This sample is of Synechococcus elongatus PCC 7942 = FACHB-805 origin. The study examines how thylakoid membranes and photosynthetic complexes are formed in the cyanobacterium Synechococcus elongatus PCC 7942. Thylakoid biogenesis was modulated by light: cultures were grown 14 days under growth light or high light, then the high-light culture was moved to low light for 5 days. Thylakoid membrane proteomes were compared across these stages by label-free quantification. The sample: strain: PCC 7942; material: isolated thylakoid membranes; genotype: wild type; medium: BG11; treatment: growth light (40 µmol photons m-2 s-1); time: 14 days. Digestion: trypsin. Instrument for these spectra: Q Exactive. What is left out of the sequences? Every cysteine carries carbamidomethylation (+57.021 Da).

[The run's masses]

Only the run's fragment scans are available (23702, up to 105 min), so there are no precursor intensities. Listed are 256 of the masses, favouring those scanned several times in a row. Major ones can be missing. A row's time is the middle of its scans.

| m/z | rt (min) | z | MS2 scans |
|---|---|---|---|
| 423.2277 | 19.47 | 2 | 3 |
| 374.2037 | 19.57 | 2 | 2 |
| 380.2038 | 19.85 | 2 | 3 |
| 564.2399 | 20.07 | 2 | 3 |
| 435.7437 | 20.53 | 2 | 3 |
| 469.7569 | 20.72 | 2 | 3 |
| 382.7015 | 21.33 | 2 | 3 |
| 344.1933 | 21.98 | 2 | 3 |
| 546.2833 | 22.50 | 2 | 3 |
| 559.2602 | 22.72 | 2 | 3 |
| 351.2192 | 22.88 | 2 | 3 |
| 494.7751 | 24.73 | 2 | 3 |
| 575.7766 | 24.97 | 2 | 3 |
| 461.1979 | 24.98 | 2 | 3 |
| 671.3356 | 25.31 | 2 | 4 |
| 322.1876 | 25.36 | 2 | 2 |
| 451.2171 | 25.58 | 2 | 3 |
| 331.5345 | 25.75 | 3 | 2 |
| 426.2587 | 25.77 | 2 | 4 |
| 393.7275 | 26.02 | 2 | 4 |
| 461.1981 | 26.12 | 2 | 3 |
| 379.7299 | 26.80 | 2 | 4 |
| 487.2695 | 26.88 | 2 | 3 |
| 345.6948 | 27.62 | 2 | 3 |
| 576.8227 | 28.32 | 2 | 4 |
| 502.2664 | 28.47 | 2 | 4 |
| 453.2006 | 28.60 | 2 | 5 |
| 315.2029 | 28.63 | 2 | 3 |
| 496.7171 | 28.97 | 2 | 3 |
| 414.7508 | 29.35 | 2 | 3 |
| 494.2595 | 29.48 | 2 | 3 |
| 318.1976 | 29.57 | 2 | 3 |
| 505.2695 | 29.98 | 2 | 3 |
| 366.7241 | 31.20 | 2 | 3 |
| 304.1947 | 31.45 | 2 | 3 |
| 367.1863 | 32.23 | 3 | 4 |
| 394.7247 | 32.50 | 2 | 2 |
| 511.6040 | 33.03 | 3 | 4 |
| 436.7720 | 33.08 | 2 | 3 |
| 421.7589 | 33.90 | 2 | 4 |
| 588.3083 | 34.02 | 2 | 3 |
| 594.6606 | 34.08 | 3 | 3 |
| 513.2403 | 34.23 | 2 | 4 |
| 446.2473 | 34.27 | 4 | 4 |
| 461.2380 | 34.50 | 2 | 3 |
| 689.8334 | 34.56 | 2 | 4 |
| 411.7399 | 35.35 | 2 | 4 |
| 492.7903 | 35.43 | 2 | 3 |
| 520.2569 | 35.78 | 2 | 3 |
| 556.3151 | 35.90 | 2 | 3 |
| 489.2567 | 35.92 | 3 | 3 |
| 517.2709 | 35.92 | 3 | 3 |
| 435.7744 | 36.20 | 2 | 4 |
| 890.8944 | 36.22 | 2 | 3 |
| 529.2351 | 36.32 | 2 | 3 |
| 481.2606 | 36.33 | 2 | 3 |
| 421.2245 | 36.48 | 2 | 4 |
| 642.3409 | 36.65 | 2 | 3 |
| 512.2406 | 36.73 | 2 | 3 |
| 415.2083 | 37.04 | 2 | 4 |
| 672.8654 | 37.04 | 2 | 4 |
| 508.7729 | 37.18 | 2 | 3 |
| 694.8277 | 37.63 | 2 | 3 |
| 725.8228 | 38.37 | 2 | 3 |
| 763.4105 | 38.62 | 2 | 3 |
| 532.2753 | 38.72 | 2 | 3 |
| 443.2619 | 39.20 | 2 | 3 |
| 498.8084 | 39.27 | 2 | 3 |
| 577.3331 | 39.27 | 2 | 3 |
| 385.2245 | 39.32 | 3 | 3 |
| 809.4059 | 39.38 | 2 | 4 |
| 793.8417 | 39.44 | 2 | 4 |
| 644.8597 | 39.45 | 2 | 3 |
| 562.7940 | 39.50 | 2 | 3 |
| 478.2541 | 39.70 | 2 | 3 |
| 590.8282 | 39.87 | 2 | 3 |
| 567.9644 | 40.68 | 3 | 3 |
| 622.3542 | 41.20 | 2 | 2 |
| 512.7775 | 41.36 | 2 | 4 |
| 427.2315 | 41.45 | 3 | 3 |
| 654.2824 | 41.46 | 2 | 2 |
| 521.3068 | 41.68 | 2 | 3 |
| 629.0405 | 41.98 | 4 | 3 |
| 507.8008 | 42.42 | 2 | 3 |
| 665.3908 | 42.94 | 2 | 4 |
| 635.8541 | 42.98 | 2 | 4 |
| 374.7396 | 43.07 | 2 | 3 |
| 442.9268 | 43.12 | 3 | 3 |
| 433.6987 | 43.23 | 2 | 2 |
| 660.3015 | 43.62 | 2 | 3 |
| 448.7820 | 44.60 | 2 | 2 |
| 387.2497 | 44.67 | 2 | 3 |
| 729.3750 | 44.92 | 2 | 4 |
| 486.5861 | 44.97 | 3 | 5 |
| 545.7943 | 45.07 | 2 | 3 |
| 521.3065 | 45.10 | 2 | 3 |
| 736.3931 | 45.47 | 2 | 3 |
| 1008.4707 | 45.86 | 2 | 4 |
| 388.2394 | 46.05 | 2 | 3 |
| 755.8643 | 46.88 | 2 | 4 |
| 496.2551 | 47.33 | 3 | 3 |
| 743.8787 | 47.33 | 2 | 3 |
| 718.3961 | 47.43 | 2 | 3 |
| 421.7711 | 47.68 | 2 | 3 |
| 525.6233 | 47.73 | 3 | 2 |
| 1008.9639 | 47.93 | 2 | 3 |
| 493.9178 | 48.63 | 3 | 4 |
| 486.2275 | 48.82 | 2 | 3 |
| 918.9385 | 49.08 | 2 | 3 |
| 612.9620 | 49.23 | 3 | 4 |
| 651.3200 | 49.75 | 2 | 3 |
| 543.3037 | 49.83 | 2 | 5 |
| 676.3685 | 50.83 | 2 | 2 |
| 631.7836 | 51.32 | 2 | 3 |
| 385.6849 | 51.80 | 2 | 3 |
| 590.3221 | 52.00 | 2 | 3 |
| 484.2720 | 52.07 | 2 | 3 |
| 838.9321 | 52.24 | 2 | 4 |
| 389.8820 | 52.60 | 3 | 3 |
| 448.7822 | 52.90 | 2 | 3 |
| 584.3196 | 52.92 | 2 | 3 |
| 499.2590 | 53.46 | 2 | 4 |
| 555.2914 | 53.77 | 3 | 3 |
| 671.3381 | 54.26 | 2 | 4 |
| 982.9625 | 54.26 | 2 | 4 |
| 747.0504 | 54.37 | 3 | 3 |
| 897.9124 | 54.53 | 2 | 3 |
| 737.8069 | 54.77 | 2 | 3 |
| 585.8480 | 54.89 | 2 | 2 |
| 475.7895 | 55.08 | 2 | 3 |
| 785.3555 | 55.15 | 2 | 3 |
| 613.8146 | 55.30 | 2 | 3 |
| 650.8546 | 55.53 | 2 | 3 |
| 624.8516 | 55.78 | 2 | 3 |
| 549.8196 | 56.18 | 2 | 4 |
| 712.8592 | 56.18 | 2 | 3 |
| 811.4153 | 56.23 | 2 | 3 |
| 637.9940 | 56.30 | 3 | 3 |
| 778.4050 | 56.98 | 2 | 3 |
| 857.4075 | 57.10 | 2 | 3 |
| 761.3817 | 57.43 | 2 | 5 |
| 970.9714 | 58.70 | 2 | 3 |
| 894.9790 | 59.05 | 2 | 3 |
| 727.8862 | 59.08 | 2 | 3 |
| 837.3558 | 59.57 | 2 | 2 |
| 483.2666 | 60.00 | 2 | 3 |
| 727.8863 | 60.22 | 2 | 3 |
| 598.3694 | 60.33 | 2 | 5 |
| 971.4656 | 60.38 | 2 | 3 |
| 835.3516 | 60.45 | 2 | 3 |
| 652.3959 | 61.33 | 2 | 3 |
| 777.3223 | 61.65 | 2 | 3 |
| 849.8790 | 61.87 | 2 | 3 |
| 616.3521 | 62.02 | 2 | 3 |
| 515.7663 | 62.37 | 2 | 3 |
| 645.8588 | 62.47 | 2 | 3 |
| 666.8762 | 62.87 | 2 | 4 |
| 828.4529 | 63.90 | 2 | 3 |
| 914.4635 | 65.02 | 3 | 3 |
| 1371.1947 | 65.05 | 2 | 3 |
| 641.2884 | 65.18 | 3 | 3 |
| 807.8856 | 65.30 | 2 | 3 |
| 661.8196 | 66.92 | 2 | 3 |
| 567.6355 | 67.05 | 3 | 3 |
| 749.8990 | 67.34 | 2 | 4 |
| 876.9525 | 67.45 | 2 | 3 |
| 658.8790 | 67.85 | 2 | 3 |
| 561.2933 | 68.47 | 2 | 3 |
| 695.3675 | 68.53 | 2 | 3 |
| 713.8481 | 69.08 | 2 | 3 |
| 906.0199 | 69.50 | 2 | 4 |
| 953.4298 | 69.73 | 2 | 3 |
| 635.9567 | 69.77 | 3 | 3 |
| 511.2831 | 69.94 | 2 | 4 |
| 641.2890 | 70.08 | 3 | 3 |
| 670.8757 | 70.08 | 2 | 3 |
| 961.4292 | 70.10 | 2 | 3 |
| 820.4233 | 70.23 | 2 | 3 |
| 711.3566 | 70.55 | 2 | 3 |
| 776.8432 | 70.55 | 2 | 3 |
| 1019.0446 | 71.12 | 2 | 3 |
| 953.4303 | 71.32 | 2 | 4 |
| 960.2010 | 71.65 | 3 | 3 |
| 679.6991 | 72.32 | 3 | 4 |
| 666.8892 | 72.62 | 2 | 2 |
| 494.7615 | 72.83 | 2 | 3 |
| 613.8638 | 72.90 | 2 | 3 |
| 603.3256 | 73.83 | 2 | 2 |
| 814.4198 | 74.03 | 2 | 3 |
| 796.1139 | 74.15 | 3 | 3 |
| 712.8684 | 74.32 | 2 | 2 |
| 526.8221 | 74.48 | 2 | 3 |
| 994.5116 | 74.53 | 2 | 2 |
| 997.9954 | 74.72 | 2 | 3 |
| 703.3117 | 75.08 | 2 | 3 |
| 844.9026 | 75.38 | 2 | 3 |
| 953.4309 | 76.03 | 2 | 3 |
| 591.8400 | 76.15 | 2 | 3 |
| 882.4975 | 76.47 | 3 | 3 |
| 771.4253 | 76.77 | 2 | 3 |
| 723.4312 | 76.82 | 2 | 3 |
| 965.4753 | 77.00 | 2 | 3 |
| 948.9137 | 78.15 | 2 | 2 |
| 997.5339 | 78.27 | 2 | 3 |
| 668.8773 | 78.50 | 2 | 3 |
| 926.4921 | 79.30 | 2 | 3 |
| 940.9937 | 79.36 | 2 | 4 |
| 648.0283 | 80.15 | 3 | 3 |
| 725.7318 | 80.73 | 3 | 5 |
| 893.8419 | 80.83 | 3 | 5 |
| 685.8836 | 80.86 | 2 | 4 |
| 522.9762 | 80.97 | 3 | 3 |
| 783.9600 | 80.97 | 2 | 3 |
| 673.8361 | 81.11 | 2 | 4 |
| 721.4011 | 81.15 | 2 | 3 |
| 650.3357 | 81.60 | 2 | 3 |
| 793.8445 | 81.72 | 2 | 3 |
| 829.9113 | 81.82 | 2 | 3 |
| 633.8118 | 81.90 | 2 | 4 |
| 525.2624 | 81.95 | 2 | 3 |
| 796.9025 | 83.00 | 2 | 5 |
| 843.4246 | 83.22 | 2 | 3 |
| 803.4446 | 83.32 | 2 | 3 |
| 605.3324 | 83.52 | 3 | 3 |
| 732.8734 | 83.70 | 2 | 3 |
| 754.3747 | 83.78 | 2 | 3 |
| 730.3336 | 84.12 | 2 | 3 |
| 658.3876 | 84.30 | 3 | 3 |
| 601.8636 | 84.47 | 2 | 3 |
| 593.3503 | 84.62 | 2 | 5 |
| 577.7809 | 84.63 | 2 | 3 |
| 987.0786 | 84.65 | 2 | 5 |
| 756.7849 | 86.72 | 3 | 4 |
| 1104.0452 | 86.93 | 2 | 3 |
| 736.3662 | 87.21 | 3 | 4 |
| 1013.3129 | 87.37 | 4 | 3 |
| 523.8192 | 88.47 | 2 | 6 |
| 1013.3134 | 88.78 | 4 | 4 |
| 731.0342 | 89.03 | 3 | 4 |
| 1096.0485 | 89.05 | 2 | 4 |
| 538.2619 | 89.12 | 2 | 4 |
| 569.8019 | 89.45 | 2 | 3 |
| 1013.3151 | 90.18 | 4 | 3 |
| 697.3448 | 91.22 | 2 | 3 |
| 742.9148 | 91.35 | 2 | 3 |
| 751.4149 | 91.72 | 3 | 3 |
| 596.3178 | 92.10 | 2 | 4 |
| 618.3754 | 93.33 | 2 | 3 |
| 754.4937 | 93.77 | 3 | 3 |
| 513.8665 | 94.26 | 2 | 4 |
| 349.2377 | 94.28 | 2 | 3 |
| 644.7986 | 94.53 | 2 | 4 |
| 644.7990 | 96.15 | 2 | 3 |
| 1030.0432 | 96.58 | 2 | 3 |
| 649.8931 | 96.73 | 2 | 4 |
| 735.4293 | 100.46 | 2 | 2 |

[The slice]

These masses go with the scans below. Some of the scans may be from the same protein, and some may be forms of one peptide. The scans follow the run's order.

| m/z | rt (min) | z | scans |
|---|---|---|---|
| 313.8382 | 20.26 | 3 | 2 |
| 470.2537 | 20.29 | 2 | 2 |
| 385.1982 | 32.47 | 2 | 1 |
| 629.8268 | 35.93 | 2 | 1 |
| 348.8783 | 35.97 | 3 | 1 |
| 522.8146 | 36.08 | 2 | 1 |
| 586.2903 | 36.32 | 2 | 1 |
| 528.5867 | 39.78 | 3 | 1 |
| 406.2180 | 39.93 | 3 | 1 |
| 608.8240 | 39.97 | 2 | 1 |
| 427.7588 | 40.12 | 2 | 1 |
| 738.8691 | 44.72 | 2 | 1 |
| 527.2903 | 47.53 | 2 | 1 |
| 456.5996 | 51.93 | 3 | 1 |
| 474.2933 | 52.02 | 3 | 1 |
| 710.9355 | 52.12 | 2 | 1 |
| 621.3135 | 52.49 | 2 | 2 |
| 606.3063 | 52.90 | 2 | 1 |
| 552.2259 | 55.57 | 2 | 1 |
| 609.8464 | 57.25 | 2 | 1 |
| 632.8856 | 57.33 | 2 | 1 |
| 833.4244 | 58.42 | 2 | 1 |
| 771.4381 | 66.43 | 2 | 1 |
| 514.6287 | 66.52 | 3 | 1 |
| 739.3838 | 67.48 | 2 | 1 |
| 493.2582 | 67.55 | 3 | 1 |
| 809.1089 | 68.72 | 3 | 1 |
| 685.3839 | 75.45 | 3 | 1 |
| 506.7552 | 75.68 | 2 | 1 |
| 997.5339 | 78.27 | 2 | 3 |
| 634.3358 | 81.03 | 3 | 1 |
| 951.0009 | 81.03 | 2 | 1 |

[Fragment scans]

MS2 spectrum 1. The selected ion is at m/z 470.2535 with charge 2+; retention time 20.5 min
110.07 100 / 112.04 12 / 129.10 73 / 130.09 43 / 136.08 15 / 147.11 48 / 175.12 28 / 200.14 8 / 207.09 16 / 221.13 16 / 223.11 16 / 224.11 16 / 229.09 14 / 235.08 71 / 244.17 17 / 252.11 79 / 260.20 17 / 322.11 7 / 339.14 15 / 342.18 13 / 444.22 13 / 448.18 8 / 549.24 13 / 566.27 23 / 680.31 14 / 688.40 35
Possible sequences: {"NHSINNIK": "90%"}
Peak annotations: 147.11 (y1), 260.20 (y2), 688.40 (y6), 252.11 (b2), 339.14 (b3), 566.27 (b5), 680.31 (b6), 129.10 (y1-18), 130.09 (y1-17), 235.08 (b2-17), 322.11 (b3-17), 549.24 (b5-17), 224.11 (a2), 229.09 (internal NN), 342.18 (internal INN), 110.07 (immonium H)

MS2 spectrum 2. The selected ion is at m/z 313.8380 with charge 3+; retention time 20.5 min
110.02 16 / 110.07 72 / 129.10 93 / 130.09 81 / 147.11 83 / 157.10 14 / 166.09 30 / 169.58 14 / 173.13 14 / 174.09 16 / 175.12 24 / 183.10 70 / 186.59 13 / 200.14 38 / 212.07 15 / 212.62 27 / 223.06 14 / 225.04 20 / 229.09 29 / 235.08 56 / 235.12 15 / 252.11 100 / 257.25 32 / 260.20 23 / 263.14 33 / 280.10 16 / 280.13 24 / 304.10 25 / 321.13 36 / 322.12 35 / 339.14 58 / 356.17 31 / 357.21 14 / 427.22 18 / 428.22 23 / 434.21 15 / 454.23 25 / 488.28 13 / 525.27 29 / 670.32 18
The same neutral mass as scan 1, in a different charge state and at about the same time. Shared peaks include that scan's b2, b3, y1 and y2.
Possible sequences: {"NHSINNIK": "90%"}
Peak annotations: 147.11 (y1), 260.20 (y2), 488.28 (y4), 252.11 (b2), 339.14 (b3), 129.10 (y1-18), 130.09 (y1-17), 357.21 (y3-17), 235.08 (b2-17), 321.13 (b3-18), 322.12 (b3-17), 434.21 (b4-18), 229.09 (internal NN), 110.07 (immonium H)

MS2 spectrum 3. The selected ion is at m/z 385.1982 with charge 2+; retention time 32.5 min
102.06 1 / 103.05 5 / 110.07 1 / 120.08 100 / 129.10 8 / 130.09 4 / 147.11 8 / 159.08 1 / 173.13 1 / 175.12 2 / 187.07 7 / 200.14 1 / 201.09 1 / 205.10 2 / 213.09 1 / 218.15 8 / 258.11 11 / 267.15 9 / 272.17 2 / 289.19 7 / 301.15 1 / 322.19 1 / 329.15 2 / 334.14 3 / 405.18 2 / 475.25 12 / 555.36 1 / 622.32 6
Possible sequences: {"FFGEAAK": "99%"}
Peak annotations: 147.11 (y1), 218.15 (y2), 289.19 (y3), 475.25 (y5), 622.32 (y6), 129.10 (y1-18), 130.09 (y1-17), 200.14 (y2-18), 267.15 (a2), 159.08 (internal GE-28), 187.07 (internal GE), 201.09 (internal EA), 205.10 (internal FG), 258.11 (internal GEA), 329.15 (internal GEAA), 334.14 (internal FGE), 405.18 (internal FGEA), 102.06 (immonium E), 120.08 (immonium F)

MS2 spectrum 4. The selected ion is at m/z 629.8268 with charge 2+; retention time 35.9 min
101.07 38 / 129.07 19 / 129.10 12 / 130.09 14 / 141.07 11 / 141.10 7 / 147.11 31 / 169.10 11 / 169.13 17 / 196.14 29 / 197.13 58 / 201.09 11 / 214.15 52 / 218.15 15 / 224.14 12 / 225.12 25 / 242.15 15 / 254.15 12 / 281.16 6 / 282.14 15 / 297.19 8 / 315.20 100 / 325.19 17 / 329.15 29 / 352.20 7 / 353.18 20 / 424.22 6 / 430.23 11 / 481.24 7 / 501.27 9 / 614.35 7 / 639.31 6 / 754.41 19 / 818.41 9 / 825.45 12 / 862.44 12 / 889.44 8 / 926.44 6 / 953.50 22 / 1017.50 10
Possible sequences: {"QLGAAGM(ox)LADPAK": "99%"}
Peak annotations: 147.11 (y1), 218.15 (y2), 315.20 (y3), 430.23 (y4), 501.27 (y5), 614.35 (y6), 818.41 (y8), 889.44 (y9), 1017.50 (y11), 242.15 (b2), 129.10 (y1-18), 130.09 (y1-17), 297.19 (y3-18), 754.41 (y8-64), 825.45 (y9-64), 953.50 (y11-64), 224.14 (b2-18), 225.12 (b2-17), 281.16 (b3-18), 282.14 (b3-17), 352.20 (b4-18), 353.18 (b4-17), 424.22 (b5-17), 481.24 (b6-17), 926.44 (b10-18), 101.07 (a1), 214.15 (a2), 129.07 (internal GA), 141.10 (internal PA-28), 169.10 (internal PA)

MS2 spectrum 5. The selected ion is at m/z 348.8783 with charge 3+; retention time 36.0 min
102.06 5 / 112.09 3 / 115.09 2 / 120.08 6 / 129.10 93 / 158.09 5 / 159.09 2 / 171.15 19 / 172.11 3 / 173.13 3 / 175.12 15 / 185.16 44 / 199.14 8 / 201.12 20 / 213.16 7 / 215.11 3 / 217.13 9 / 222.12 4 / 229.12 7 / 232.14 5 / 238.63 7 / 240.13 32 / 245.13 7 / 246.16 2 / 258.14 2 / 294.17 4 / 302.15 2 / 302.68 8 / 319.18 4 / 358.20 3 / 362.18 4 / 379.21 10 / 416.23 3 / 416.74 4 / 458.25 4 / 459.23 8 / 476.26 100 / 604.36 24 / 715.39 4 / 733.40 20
Possible sequences: {"LVVEKPFGR": "99%"}
Peak annotations: 175.12 (y1), 232.14 (y2), 379.21 (y3), 476.26 (y4), 238.63 (y4(2+)), 604.36 (y5), 302.68 (y5(2+)), 733.40 (y6), 416.74 (y7(2+)), 213.16 (b2), 158.09 (y1-17), 215.11 (y2-17), 362.18 (y3-17), 458.25 (y4-18), 459.23 (y4-17), 294.17 (y5-17(2+)), 715.39 (y6-18), 358.20 (y6-18(2+)), 185.16 (a2), 171.15 (internal VV-28), 199.14 (internal VV), 201.12 (internal VE-28), 217.13 (internal PF-28), 229.12 (internal VE), 240.13 (internal EK-18), 245.13 (internal PF), 258.14 (internal EK), 302.15 (internal PFG), 102.06 (immonium E), 112.09 (immonium R-17), 120.08 (immonium F)

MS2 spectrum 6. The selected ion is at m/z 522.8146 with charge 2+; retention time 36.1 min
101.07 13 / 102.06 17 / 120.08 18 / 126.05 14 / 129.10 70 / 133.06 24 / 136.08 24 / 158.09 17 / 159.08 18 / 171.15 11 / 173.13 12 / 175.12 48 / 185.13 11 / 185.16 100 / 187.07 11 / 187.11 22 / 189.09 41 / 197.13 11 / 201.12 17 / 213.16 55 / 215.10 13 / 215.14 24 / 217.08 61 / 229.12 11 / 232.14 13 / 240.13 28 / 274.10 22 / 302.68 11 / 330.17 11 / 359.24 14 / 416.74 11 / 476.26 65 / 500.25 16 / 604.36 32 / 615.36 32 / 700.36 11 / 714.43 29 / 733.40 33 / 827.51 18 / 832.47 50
The same neutral mass as scan 5, in a different charge state and at about the same time. Recurring here: scan 5's b2, y1, y2, y4, y5, y5(2+), y6 and y7(2+).
Possible sequences: {"LVVEKPFGR": "99%"}
Peak annotations: 175.12 (y1), 232.14 (y2), 476.26 (y4), 604.36 (y5), 302.68 (y5(2+)), 733.40 (y6), 832.47 (y7), 416.74 (y7(2+)), 213.16 (b2), 158.09 (y1-17), 185.16 (a2), 201.12 (internal VE-28), 229.12 (internal VE), 102.06 (immonium E), 120.08 (immonium F)

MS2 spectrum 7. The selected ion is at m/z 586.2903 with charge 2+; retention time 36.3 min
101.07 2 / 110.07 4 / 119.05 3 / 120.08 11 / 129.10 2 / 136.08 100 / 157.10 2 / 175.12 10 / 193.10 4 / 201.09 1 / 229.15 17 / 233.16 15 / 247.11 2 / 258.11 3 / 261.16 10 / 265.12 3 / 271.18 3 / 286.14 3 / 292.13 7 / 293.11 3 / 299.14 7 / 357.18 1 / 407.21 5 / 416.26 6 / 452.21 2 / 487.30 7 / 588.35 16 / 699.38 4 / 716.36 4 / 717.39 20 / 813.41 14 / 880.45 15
Possible sequences: {"AGYYETAGALR": "99%"}
Peak annotations: 175.12 (y1), 416.26 (y4), 487.30 (y5), 588.35 (y6), 717.39 (y7), 880.45 (y8), 292.13 (b3), 271.18 (y2-17), 699.38 (y7-18), 101.07 (a2), 265.12 (internal YE-28), 293.11 (internal YE), 136.08 (immonium Y)

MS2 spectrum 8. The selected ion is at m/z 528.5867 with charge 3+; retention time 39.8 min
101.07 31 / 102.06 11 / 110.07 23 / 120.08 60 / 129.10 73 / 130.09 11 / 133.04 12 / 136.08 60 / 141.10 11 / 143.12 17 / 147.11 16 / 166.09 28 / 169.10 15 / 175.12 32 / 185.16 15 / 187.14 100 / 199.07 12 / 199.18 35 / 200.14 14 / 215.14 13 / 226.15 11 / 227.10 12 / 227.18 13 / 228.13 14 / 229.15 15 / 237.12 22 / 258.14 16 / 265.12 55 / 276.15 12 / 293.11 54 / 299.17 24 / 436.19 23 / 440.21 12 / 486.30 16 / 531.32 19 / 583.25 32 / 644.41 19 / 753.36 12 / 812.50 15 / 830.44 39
Possible sequences: {"TLKPEM(ox)DGLFCEK": "99%"}
Peak annotations: 147.11 (y1), 276.15 (y2), 436.19 (y3), 583.25 (y4), 753.36 (y6), 215.14 (b2), 129.10 (y1-18), 130.09 (y1-17), 258.14 (y2-18), 187.14 (a2), 102.06 (immonium E), 120.08 (immonium F), 133.04 (immonium C(cam))

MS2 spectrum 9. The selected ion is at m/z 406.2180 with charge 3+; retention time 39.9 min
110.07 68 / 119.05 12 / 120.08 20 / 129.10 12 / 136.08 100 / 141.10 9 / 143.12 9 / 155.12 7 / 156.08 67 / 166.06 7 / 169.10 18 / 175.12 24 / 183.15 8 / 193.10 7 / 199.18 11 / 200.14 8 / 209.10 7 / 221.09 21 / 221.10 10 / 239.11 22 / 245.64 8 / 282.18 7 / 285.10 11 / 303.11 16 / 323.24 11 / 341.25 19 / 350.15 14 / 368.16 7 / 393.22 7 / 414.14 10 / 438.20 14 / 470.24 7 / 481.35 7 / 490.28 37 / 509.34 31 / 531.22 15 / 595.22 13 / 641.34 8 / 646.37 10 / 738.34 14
Possible sequences: {"KLVPAIYEM(ox)H": "99%"}
Peak annotations: 156.08 (y1), 303.11 (y2), 595.22 (y4), 341.25 (b3), 509.34 (b5), 239.11 (y2-64), 285.10 (y2-18), 368.16 (y3-64), 414.14 (y3-18), 531.22 (y4-64), 323.24 (b3-18), 481.35 (a5), 141.10 (internal PA-28), 169.10 (internal PA), 282.18 (internal PAI), 110.07 (immonium H), 136.08 (immonium Y)

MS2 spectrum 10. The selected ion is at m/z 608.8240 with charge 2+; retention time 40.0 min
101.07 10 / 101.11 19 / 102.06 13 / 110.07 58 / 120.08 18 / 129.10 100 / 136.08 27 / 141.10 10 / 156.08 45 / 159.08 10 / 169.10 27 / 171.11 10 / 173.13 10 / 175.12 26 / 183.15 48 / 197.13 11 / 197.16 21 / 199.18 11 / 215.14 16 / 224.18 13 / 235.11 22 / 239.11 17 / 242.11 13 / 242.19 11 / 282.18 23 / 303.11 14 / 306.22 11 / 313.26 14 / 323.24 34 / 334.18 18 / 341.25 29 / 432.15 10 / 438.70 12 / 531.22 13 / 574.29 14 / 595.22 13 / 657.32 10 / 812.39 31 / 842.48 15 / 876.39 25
The same neutral mass as scan 9, at another charge and at about the same time. The peaks in common include scan 9's b3, y1, y2 and y4.
Possible sequences: {"KLVPAIYEM(ox)H": "99%"}
Peak annotations: 156.08 (y1), 303.11 (y2), 432.15 (y3), 595.22 (y4), 876.39 (y7), 438.70 (y7(2+)), 242.19 (b2), 341.25 (b3), 239.11 (y2-64), 531.22 (y4-64), 812.39 (y7-64), 224.18 (b2-18), 323.24 (b3-18), 101.11 (a1), 313.26 (a3), 282.18 (internal PAI), 574.29 (internal PAIYE), 102.06 (immonium E), 110.07 (immonium H), 136.08 (immonium Y)

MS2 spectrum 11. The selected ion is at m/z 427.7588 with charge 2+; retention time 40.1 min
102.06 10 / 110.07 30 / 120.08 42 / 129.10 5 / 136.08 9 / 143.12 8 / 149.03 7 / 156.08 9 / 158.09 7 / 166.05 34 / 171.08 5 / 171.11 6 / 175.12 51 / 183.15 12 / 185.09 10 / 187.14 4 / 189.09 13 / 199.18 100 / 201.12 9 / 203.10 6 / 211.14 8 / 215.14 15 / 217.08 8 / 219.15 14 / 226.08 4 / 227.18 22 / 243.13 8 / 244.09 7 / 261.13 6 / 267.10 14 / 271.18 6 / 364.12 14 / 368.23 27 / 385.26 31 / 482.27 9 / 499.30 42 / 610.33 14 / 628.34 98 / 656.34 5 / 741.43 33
Possible sequences: {"LLENPLR": "99%"}
Peak annotations: 175.12 (y1), 385.26 (y3), 499.30 (y4), 628.34 (y5), 741.43 (y6), 227.18 (b2), 158.09 (y1-17), 271.18 (y2-17), 368.23 (y3-17), 482.27 (y4-17), 610.33 (y5-18), 199.18 (a2), 183.15 (internal PL-28), 211.14 (internal PL), 215.14 (internal LE-28), 226.08 (internal EN-18), 243.13 (internal LE), 244.09 (internal EN), 102.06 (immonium E)

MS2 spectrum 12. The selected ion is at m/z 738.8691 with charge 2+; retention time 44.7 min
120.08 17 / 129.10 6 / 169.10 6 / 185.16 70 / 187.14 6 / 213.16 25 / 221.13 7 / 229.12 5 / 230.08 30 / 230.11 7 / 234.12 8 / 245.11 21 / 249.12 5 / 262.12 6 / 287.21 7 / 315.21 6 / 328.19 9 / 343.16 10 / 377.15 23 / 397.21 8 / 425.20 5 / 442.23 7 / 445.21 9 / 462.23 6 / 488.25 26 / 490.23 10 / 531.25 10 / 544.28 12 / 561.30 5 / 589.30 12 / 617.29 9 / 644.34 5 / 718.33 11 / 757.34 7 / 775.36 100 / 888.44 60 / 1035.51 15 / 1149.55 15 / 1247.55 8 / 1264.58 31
Possible sequences: {"VIDNFIGTESRPE": "99%"}
Peak annotations: 245.11 (y2), 488.25 (y4), 617.29 (y5), 718.33 (y6), 775.36 (y7), 888.44 (y8), 1035.51 (y9), 1149.55 (y10), 1264.58 (y11), 213.16 (b2), 328.19 (b3), 442.23 (b4), 589.30 (b5), 757.34 (y7-18), 1247.55 (y11-17), 425.20 (b4-17), 185.16 (a2), 561.30 (a5), 229.12 (internal ID), 230.08 (internal DN), 234.12 (internal NF-28), 262.12 (internal NF), 343.16 (internal IDN), 377.15 (internal DNF), 490.23 (internal IDNF), 120.08 (immonium F)

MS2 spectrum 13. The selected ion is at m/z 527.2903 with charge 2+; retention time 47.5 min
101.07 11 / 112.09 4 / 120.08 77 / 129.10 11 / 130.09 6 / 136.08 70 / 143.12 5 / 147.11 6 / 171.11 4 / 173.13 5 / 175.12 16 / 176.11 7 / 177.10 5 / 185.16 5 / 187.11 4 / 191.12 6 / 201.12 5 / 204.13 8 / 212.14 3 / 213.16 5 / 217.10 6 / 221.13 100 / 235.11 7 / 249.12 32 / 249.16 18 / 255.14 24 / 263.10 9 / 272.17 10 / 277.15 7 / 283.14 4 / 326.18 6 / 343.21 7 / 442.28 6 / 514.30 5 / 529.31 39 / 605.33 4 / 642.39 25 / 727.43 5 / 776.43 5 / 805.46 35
Possible sequences: {"TFYLSVAPR": "99%"}
Peak annotations: 175.12 (y1), 272.17 (y2), 343.21 (y3), 442.28 (y4), 529.31 (y5), 642.39 (y6), 805.46 (y7), 249.12 (b2), 255.14 (y2-17), 326.18 (y3-17), 221.13 (a2), 143.12 (internal VA-28), 171.11 (internal VA), 173.13 (internal LS-28), 187.11 (internal SV), 201.12 (internal LS), 249.16 (internal YL-28), 277.15 (internal YL), 112.09 (immonium R-17), 120.08 (immonium F), 136.08 (immonium Y)

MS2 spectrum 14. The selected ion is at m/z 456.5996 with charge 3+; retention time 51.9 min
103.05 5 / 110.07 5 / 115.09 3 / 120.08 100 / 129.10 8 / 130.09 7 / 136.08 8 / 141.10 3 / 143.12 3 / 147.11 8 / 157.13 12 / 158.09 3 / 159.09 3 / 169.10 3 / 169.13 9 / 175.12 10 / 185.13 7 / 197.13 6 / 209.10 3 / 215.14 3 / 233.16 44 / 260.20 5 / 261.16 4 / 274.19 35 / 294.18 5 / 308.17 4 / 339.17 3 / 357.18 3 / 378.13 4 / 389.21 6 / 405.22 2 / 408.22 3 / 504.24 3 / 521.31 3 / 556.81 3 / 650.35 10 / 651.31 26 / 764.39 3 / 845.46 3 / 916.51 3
Possible sequences: {"LAAPVAHVWYLK": "99%"}
Peak annotations: 147.11 (y1), 260.20 (y2), 845.46 (y6), 916.51 (y7), 556.81 (y9(2+)), 185.13 (b2), 129.10 (y1-18), 130.09 (y1-17), 157.13 (a2), 110.07 (immonium H), 136.08 (immonium Y), 159.09 (immonium W)

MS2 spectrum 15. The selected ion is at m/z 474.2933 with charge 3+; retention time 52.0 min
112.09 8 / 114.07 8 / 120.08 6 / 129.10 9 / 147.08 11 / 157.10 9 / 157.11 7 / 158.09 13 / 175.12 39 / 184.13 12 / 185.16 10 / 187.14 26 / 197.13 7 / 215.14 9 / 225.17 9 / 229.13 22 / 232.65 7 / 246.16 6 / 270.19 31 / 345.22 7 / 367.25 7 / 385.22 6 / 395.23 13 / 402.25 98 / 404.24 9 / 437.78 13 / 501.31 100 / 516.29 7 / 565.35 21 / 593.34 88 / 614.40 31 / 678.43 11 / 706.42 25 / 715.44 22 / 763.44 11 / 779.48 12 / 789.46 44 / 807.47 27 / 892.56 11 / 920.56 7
Possible sequences: {"RLPPELTIVGVAR": "99%"}
Peak annotations: 175.12 (y1), 246.16 (y2), 345.22 (y3), 402.25 (y4), 501.31 (y5), 614.40 (y6), 715.44 (y7), 270.19 (b2), 367.25 (b3), 184.13 (b3(2+)), 232.65 (b4(2+)), 593.34 (b5), 706.42 (b6), 807.47 (b7), 404.24 (b7(2+)), 920.56 (b8), 157.11 (y1-18), 158.09 (y1-17), 229.13 (y2-17), 385.22 (y4-17), 789.46 (b7-18), 395.23 (b7-18(2+)), 565.35 (a5), 678.43 (a6), 779.48 (a7), 892.56 (a8), 129.10 (internal VG-28), 157.10 (internal VG), 187.14 (internal LT-28), 197.13 (internal LT-18), 215.14 (internal LT), 112.09 (immonium R-17)

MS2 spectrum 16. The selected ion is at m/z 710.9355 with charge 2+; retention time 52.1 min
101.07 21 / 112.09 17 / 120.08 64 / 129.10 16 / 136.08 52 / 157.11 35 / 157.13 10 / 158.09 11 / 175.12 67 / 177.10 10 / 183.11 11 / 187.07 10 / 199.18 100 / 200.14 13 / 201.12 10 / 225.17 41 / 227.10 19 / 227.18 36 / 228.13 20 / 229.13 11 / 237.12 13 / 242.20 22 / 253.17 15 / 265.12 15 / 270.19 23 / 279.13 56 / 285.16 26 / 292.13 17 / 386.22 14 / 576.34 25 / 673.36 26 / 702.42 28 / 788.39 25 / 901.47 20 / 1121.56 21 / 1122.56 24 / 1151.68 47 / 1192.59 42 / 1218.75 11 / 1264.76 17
Possible sequences: {"RLPPELTIVGVAR": "90%"}
Peak annotations: 175.12 (y1), 1151.68 (y11), 576.34 (y11(2+)), 1264.76 (y12), 270.19 (b2), 157.11 (y1-18), 158.09 (y1-17), 229.13 (y2-17), 253.17 (b2-17), 242.20 (a2), 702.42 (prec-17(2+)), 228.13 (internal GVA), 112.09 (immonium R-17)
Probable co-eluting peptide: LIAGYLDQQLER, 2+, precursor 709.89. Ions: 227.18 (b2), 673.36 (y5), 788.39 (y6), 901.47 (y7), 1121.56 (y9), 1192.59 (y10)

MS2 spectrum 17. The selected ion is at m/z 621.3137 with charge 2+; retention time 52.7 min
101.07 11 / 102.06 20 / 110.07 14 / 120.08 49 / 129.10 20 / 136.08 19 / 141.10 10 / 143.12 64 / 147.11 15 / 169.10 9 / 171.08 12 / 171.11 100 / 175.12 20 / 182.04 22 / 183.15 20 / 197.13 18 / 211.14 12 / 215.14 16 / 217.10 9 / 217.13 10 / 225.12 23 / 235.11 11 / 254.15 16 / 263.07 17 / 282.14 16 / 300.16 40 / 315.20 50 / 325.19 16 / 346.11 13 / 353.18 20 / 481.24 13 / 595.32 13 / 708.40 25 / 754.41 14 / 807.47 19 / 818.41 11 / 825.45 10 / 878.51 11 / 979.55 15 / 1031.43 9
Compared with scan 4, the neutral mass is about 17.03 Da lighter. Recurring here: that scan's y1, y3 and y8. Moved by the same mass: scan 4's b2 to 225.12.
Possible sequences: {"(pyro)-QLGAAGM(ox)LADPAK": "90%"}
Peak annotations: 147.11 (y1), 315.20 (y3), 818.41 (y8), 225.12 (b2), 282.14 (b3), 353.18 (b4), 481.24 (b6), 129.10 (y1-18), 754.41 (y8-64), 825.45 (y9-64), 197.13 (a2), 254.15 (a3), 325.19 (a4), 300.16 (internal LAD), 101.07 (immonium Q)
Probable co-eluting peptide: DM(ox)TAVISVSFR, 2+, precursor 621.31. Ions: 175.12 (y1), 263.07 (b2), 595.32 (y5), 708.40 (y6), 807.47 (y7), 878.51 (y8), 979.55 (y9)

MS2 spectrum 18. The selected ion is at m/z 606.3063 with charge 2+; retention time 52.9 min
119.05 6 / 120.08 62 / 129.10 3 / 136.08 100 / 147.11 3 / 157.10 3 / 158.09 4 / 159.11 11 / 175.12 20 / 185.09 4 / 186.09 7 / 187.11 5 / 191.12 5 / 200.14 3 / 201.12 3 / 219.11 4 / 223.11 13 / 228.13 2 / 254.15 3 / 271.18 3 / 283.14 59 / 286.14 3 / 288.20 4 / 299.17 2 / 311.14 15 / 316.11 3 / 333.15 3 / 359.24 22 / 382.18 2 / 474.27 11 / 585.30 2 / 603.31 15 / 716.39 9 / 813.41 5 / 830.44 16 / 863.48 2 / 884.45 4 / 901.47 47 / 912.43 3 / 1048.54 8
Possible sequences: {"YFANLEDAIR": "99%"}
Peak annotations: 175.12 (y1), 288.20 (y2), 359.24 (y3), 474.27 (y4), 603.31 (y5), 716.39 (y6), 830.44 (y7), 901.47 (y8), 1048.54 (y9), 311.14 (b2), 382.18 (b3), 158.09 (y1-17), 271.18 (y2-17), 585.30 (y5-18), 813.41 (y7-17), 884.45 (y8-17), 283.14 (a2), 186.09 (internal AN), 191.12 (internal FA-28), 200.14 (internal NL-28), 219.11 (internal FA), 228.13 (internal NL), 299.17 (internal ANL), 316.11 (internal EDA), 333.15 (internal FAN), 120.08 (immonium F), 136.08 (immonium Y)

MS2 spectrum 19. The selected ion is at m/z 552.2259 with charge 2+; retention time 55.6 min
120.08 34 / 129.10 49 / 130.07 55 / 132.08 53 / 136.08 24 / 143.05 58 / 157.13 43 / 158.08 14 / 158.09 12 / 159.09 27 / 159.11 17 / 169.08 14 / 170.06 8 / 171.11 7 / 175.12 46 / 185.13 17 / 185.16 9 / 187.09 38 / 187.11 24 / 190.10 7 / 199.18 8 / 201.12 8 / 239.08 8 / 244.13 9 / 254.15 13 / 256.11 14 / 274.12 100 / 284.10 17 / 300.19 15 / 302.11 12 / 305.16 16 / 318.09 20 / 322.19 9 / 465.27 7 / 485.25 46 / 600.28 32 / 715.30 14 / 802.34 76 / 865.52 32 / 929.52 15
Possible sequences: {"DWSDDYFR": "98%"}
Peak annotations: 175.12 (y1), 322.19 (y2), 485.25 (y3), 600.28 (y4), 715.30 (y5), 802.34 (y6), 302.11 (b2), 158.09 (y1-17), 305.16 (y2-17), 284.10 (b2-18), 274.12 (a2), 318.09 (internal SDD), 120.08 (immonium F), 136.08 (immonium Y), 159.09 (immonium W)

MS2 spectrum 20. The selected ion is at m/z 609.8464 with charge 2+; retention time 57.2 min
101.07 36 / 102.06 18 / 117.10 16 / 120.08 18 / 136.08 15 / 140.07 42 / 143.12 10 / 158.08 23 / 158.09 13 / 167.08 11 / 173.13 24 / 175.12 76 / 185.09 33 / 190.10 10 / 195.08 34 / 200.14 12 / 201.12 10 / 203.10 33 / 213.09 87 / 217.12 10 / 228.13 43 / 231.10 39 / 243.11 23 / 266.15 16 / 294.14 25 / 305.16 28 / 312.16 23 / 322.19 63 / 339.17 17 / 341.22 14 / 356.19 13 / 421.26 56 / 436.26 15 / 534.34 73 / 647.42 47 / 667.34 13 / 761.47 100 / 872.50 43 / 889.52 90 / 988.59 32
Possible sequences: {"ETVQNLLVFR": "99%"}
Peak annotations: 175.12 (y1), 322.19 (y2), 421.26 (y3), 534.34 (y4), 647.42 (y5), 761.47 (y6), 889.52 (y7), 988.59 (y8), 231.10 (b2), 158.09 (y1-17), 305.16 (y2-17), 872.50 (y7-17), 213.09 (b2-18), 312.16 (b3-18), 667.34 (b6-18), 102.06 (a1), 203.10 (a2), 173.13 (internal TV-28), 200.14 (internal VQ-28), 201.12 (internal TV), 228.13 (internal VQ), 243.11 (internal QN), 341.22 (internal NLL), 356.19 (internal QNL), 101.07 (immonium Q), 120.08 (immonium F)

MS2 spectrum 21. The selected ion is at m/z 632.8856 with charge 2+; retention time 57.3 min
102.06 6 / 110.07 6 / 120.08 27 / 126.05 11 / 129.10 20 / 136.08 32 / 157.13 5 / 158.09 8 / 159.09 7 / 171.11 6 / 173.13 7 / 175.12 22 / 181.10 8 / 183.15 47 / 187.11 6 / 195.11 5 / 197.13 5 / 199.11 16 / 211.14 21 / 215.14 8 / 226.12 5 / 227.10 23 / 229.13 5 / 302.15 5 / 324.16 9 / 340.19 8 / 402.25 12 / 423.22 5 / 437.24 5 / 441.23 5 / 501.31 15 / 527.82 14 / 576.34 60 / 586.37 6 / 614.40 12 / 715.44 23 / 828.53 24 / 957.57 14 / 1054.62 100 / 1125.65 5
Compared with scan 15, this peptide measures about 156.10 Da lighter. The peaks in common include scan 15's y1, y4, y5, y6 and y7. Moved by the same mass: that scan's b3 to 211.14 (b2 here), b5 to 437.24 (b4 here).
Possible sequences: {"LPPELTIVGVAR": "99%"}
Peak annotations: 175.12 (y1), 402.25 (y4), 501.31 (y5), 614.40 (y6), 715.44 (y7), 828.53 (y8), 957.57 (y9), 1054.62 (y10), 527.82 (y10(2+)), 576.34 (y11(2+)), 211.14 (b2), 437.24 (b4), 158.09 (y1-17), 229.13 (y2-17), 183.15 (a2), 171.11 (internal VA), 195.11 (internal PP), 197.13 (internal LT-18), 199.11 (internal PE-28), 215.14 (internal LT), 227.10 (internal PE), 324.16 (internal PPE), 340.19 (internal PEL), 441.23 (internal PELT), 102.06 (immonium E)

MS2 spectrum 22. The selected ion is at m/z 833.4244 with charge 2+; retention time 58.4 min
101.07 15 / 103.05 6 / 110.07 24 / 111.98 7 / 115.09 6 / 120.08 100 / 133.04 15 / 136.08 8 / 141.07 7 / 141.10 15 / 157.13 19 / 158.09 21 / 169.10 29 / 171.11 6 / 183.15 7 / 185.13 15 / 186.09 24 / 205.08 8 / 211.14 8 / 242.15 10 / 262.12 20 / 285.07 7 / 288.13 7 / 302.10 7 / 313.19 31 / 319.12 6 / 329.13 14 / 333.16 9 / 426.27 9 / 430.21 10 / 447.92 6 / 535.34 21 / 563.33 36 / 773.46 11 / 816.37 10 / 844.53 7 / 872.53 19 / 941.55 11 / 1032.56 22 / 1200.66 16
Possible sequences: {"AIQLHPLVCPAFNAD": "99%"}
Peak annotations: 205.08 (y2), 319.12 (y3), 185.13 (b2), 313.19 (b3), 426.27 (b4), 563.33 (b5), 773.46 (b7), 872.53 (b8), 1032.56 (b9), 1200.66 (b11), 302.10 (y3-17), 157.13 (a2), 535.34 (a5), 844.53 (a8), 141.10 (internal PA-28), 158.09 (internal NA-28), 169.10 (internal PA), 183.15 (internal PL-28), 186.09 (internal NA), 211.14 (internal PL), 242.15 (internal IQ), 262.12 (internal FN), 329.13 (internal CPA), 333.16 (internal AFN), 430.21 (internal PAFN), 101.07 (immonium Q), 110.07 (immonium H), 120.08 (immonium F), 133.04 (immonium C(cam))

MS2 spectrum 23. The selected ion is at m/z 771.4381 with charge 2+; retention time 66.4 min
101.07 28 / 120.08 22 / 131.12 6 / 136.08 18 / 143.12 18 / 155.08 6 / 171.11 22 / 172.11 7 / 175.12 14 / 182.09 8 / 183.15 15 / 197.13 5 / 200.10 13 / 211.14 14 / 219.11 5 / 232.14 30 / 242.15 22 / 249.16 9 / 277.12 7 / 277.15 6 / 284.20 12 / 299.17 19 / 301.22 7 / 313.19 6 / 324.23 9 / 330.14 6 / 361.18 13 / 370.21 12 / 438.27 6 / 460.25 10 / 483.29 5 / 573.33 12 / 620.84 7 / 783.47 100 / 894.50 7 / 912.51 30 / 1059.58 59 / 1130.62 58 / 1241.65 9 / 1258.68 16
Possible sequences: {"LGIQAFEPILVEGR": "99%"}
Peak annotations: 175.12 (y1), 232.14 (y2), 361.18 (y3), 460.25 (y4), 573.33 (y5), 783.47 (y7), 912.51 (y8), 1059.58 (y9), 1130.62 (y10), 1258.68 (y11), 171.11 (b2), 284.20 (b3), 483.29 (b5), 894.50 (y8-18), 1241.65 (y11-17), 620.84 (y11-18(2+)), 143.12 (a2), 172.11 (internal QA-28), 183.15 (internal PI-28), 200.10 (internal QA), 211.14 (internal PI), 219.11 (internal AF), 242.15 (internal IQ), 277.12 (internal FE), 299.17 (internal GIQ), 313.19 (internal IQA), 324.23 (internal PIL), 370.21 (internal GIQA), 101.07 (immonium Q), 120.08 (immonium F)

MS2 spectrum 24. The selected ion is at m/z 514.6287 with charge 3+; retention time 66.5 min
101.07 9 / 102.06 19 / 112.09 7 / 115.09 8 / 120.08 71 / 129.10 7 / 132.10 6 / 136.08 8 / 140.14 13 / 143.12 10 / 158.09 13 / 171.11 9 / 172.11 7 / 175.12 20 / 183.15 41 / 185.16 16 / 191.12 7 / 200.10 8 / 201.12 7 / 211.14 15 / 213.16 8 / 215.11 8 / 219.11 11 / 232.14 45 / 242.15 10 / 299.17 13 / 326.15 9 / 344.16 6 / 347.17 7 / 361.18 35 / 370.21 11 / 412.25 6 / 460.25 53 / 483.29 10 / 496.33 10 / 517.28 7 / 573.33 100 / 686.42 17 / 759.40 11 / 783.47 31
Same neutral mass as scan 23, at another charge and at about the same time. Shared peaks include scan 23's b2, b5, y1, y2, y3, y4, y5 and y7.
Possible sequences: {"LGIQAFEPILVEGR": "98%"}
Peak annotations: 175.12 (y1), 232.14 (y2), 361.18 (y3), 460.25 (y4), 573.33 (y5), 686.42 (y6), 783.47 (y7), 171.11 (b2), 412.25 (b4), 483.29 (b5), 759.40 (b7), 158.09 (y1-17), 215.11 (y2-17), 344.16 (y3-17), 143.12 (a2), 172.11 (internal QA-28), 183.15 (internal PI-28), 185.16 (internal LV-28), 191.12 (internal AF-28), 200.10 (internal QA), 211.14 (internal PI), 213.16 (internal LV), 219.11 (internal AF), 242.15 (internal IQ), 299.17 (internal GIQ), 347.17 (internal QAF), 370.21 (internal GIQA), 101.07 (immonium Q), 102.06 (immonium E), 112.09 (immonium R-17), 120.08 (immonium F)

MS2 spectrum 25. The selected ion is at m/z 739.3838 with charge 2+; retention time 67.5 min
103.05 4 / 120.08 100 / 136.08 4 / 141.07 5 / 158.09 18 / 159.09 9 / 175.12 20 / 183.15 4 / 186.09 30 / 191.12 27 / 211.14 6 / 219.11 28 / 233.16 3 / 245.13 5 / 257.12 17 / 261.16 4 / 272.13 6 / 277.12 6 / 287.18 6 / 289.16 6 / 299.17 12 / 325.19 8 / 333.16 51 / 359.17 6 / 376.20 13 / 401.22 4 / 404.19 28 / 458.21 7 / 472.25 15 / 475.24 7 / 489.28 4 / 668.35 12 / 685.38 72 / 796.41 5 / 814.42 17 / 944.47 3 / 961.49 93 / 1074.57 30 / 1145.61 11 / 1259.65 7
Possible sequences: {"FANAIFEPLWNR": "99%"}
Peak annotations: 175.12 (y1), 289.16 (y2), 475.24 (y3), 685.38 (y5), 814.42 (y6), 961.49 (y7), 1074.57 (y8), 1145.61 (y9), 1259.65 (y10), 219.11 (b2), 333.16 (b3), 404.19 (b4), 158.09 (y1-17), 272.13 (y2-17), 458.21 (y3-17), 668.35 (y5-17), 796.41 (y6-18), 944.47 (y7-17), 191.12 (a2), 376.20 (a4), 183.15 (internal PL-28), 186.09 (internal AN), 211.14 (internal PL), 233.16 (internal IF-28), 257.12 (internal ANA), 261.16 (internal IF), 277.12 (internal FE), 299.17 (internal NAI), 120.08 (immonium F), 159.09 (immonium W)

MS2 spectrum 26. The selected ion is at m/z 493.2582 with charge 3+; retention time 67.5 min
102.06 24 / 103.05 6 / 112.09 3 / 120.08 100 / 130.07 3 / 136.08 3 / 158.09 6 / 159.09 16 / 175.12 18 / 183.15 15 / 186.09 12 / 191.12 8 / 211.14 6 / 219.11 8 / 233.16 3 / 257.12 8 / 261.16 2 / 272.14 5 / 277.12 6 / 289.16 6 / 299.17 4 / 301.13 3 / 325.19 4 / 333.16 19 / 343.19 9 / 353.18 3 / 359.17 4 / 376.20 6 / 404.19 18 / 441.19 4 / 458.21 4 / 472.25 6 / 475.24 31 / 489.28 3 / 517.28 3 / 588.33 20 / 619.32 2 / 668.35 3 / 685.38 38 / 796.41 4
Same neutral mass as scan 25, in a different charge state and at about the same time. Recurring here: that scan's b2, b3, b4, y1, y2, y3 and y5.
Possible sequences: {"FANAIFEPLWNR": "99%"}
Peak annotations: 175.12 (y1), 289.16 (y2), 475.24 (y3), 588.33 (y4), 685.38 (y5), 343.19 (y5(2+)), 219.11 (b2), 333.16 (b3), 404.19 (b4), 517.28 (b5), 158.09 (y1-17), 272.14 (y2-17), 458.21 (y3-17), 668.35 (y5-17), 796.41 (y6-18), 191.12 (a2), 376.20 (a4), 489.28 (a5), 183.15 (internal PL-28), 186.09 (internal AN), 211.14 (internal PL), 233.16 (internal IF-28), 257.12 (internal ANA), 261.16 (internal IF), 277.12 (internal FE), 299.17 (internal NAI), 301.13 (internal WN), 102.06 (immonium E), 112.09 (immonium R-17), 120.08 (immonium F), 159.09 (immonium W)

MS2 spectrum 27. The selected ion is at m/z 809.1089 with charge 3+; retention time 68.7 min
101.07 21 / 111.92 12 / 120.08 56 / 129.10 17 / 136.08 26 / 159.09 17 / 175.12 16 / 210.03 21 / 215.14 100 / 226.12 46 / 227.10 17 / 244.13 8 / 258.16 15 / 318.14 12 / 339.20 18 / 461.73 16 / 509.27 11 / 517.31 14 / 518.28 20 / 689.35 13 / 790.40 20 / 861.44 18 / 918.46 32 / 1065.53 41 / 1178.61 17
Possible sequences: {"QDKVPEPQILVIFGATGDLTQR": "90%"}
Peak annotations: 175.12 (y1), 517.31 (y4), 689.35 (y6), 790.40 (y7), 861.44 (y8), 918.46 (y9), 1065.53 (y10), 1178.61 (y11), 461.73 (b8(2+)), 518.28 (b9(2+)), 509.27 (b9-18(2+)), 101.07 (a1), 215.14 (internal LT), 226.12 (internal PQ), 227.10 (internal PE), 244.13 (internal DK), 339.20 (internal PQI), 120.08 (immonium F)

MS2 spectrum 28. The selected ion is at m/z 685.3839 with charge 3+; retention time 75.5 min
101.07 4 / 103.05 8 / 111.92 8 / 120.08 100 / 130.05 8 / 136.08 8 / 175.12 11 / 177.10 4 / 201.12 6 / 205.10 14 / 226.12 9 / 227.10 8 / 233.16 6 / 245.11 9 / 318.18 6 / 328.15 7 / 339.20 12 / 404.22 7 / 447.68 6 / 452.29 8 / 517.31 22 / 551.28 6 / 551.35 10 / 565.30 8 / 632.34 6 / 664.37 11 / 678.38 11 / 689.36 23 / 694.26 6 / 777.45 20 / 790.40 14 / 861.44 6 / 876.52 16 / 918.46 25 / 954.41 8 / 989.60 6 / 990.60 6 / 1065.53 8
Against scan 27, the neutral mass is about 371.17 Da lighter. The peaks in common include that scan's y1, y4, y6, y7, y8, y9 and y10.
Possible sequences: {"VPEPQILVIFGATGDLTQR": "99%"}
Peak annotations: 175.12 (y1), 404.22 (y3), 517.31 (y4), 632.34 (y5), 689.36 (y6), 790.40 (y7), 861.44 (y8), 918.46 (y9), 1065.53 (y10), 551.28 (b5), 664.37 (b6), 777.45 (b7), 876.52 (b8), 989.60 (b9), 177.10 (internal FG-28), 205.10 (internal FG), 226.12 (internal PQ), 227.10 (internal PE), 318.18 (internal IFG), 339.20 (internal PQI), 452.29 (internal PQIL), 551.35 (internal PQILV), 565.30 (internal PEPQI), 678.38 (internal PEPQIL), 101.07 (immonium Q), 120.08 (immonium F), 990.60 (b9 M+1)

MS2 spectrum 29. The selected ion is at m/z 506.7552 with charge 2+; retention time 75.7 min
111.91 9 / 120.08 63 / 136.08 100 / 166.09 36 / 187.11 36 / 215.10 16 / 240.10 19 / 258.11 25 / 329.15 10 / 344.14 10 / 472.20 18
Possible sequences: {"DVEQIVYF": "99%"}
Peak annotations: 166.09 (y1), 329.15 (y2), 215.10 (b2), 344.14 (b3), 472.20 (b4), 187.11 (a2), 240.10 (internal EQ-18), 258.11 (internal EQ), 120.08 (immonium F), 136.08 (immonium Y)

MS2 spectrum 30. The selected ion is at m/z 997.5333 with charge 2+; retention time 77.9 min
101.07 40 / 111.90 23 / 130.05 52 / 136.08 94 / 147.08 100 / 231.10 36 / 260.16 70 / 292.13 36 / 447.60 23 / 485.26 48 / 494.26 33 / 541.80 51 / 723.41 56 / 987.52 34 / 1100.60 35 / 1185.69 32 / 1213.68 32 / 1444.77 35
Possible sequences: not identified

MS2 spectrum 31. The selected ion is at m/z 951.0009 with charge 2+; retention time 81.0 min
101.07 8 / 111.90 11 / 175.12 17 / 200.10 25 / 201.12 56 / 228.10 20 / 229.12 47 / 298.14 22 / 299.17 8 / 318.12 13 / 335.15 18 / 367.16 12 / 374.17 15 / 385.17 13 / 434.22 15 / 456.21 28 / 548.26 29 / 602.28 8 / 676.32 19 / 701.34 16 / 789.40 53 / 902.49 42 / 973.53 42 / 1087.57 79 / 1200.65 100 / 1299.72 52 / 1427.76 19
Possible sequences: {"DLSSAQVLNAILQNVCR": "99%"}
Peak annotations: 175.12 (y1), 335.15 (y2), 434.22 (y3), 548.26 (y4), 676.32 (y5), 789.40 (y6), 902.49 (y7), 973.53 (y8), 1087.57 (y9), 1200.65 (y10), 1299.72 (y11), 229.12 (b2), 602.28 (b6), 701.34 (b7), 318.12 (y2-17), 298.14 (b3-18), 385.17 (b4-18), 456.21 (b5-18), 201.12 (a2), 200.10 (internal AQ), 299.17 (internal AQV), 374.17 (internal SSAQ), 101.07 (immonium Q)

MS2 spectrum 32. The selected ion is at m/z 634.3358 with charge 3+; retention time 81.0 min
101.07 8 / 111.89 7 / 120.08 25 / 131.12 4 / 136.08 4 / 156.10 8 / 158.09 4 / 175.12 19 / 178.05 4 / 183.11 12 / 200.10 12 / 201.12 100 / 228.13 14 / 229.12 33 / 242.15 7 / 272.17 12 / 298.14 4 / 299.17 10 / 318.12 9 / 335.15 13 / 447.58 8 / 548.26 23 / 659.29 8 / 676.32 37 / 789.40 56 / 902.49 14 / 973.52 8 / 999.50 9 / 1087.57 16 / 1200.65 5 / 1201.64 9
Same neutral mass as scan 31, in a different charge state and at about the same time. Shared peaks include that scan's y2, y4, y5, y6, y7, y8, y9 and y10.
Possible sequences: {"DLSSAQVLNAILQNVCR": "99%"}
Peak annotations: 175.12 (y1), 335.15 (y2), 548.26 (y4), 676.32 (y5), 789.40 (y6), 902.49 (y7), 973.52 (y8), 1087.57 (y9), 1200.65 (y10), 229.12 (b2), 999.50 (b10), 158.09 (y1-17), 318.12 (y2-17), 659.29 (y5-17), 298.14 (b3-18), 201.12 (a2), 200.10 (internal AQ), 228.13 (internal QV), 242.15 (internal LQ), 299.17 (internal AQV), 101.07 (immonium Q)

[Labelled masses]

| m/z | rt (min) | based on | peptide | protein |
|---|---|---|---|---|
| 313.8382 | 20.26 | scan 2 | NHSINNIK | rpoC1 |
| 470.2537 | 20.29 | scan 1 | NHSINNIK | rpoC1 |
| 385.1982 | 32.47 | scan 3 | FFGEAAK | zwf |
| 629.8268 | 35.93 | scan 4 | QLGAAGM(ox)LADPAK | zwf |
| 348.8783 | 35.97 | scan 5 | LVVEKPFGR | zwf |
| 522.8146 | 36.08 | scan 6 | LVVEKPFGR | zwf |
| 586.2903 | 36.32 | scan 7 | AGYYETAGALR | zwf |
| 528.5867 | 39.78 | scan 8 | TLKPEM(ox)DGLFCEK | rpoC1 |
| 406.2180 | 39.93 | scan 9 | KLVPAIYEM(ox)H | zwf |
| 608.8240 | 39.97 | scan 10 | KLVPAIYEM(ox)H | zwf |
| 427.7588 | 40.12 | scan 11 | LLENPLR | zwf |
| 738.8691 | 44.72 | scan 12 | VIDNFIGTESRPE | rpoC1 |
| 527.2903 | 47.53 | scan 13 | TFYLSVAPR | zwf |
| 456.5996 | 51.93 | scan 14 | LAAPVAHVWYLK | rpoC1 |
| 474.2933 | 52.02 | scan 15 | RLPPELTIVGVAR | zwf |
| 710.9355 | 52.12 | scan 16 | RLPPELTIVGVAR | zwf |
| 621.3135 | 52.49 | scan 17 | (pyro)-QLGAAGM(ox)LADPAK | zwf |
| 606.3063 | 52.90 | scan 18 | YFANLEDAIR | rpoC1 |
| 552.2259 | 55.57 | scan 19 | DWSDDYFR | zwf |
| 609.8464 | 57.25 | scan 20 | ETVQNLLVFR | zwf |
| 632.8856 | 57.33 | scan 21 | LPPELTIVGVAR | zwf |
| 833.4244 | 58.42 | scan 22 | AIQLHPLVCPAFNAD | rpoC1 |
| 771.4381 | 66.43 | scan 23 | LGIQAFEPILVEGR | rpoC1 |
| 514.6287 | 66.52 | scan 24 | LGIQAFEPILVEGR | rpoC1 |
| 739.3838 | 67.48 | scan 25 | FANAIFEPLWNR | zwf |
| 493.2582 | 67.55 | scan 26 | FANAIFEPLWNR | zwf |
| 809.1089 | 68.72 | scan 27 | QDKVPEPQILVIFGATGDLTQR | zwf |
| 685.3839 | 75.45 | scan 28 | VPEPQILVIFGATGDLTQR | zwf |
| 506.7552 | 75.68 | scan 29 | DVEQIVYF | rpoC1 |
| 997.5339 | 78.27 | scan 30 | unassigned | - |
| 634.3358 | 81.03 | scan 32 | DLSSAQVLNAILQNVCR | zwf |
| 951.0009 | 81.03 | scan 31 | DLSSAQVLNAILQNVCR | zwf |

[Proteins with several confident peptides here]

- Scans 1, 2, 8, 12, 14, 18, 22, 23, 24 and 29: 8 peptides of DNA-directed RNA polymerase subunit gamma (rpoC1, P42079). These scans cover residues 48-60, 107-118, 134-141, 229-241, 394-401, 438-466 and 533-542 of its 624 residues.
- Scans 3, 4, 5, 6, 7, 9, 10, 11, 13, 15, 16, 17, 19, 20, 21, 25, 26, 27, 28, 31 and 32: 15 peptides of Glucose-6-phosphate 1-dehydrogenase (zwf, P29686). These scans cover residues 5-11, 16-47, 51-63, 65-72, 133-161, 164-189, 203-224 and 244-254 of its 511 residues.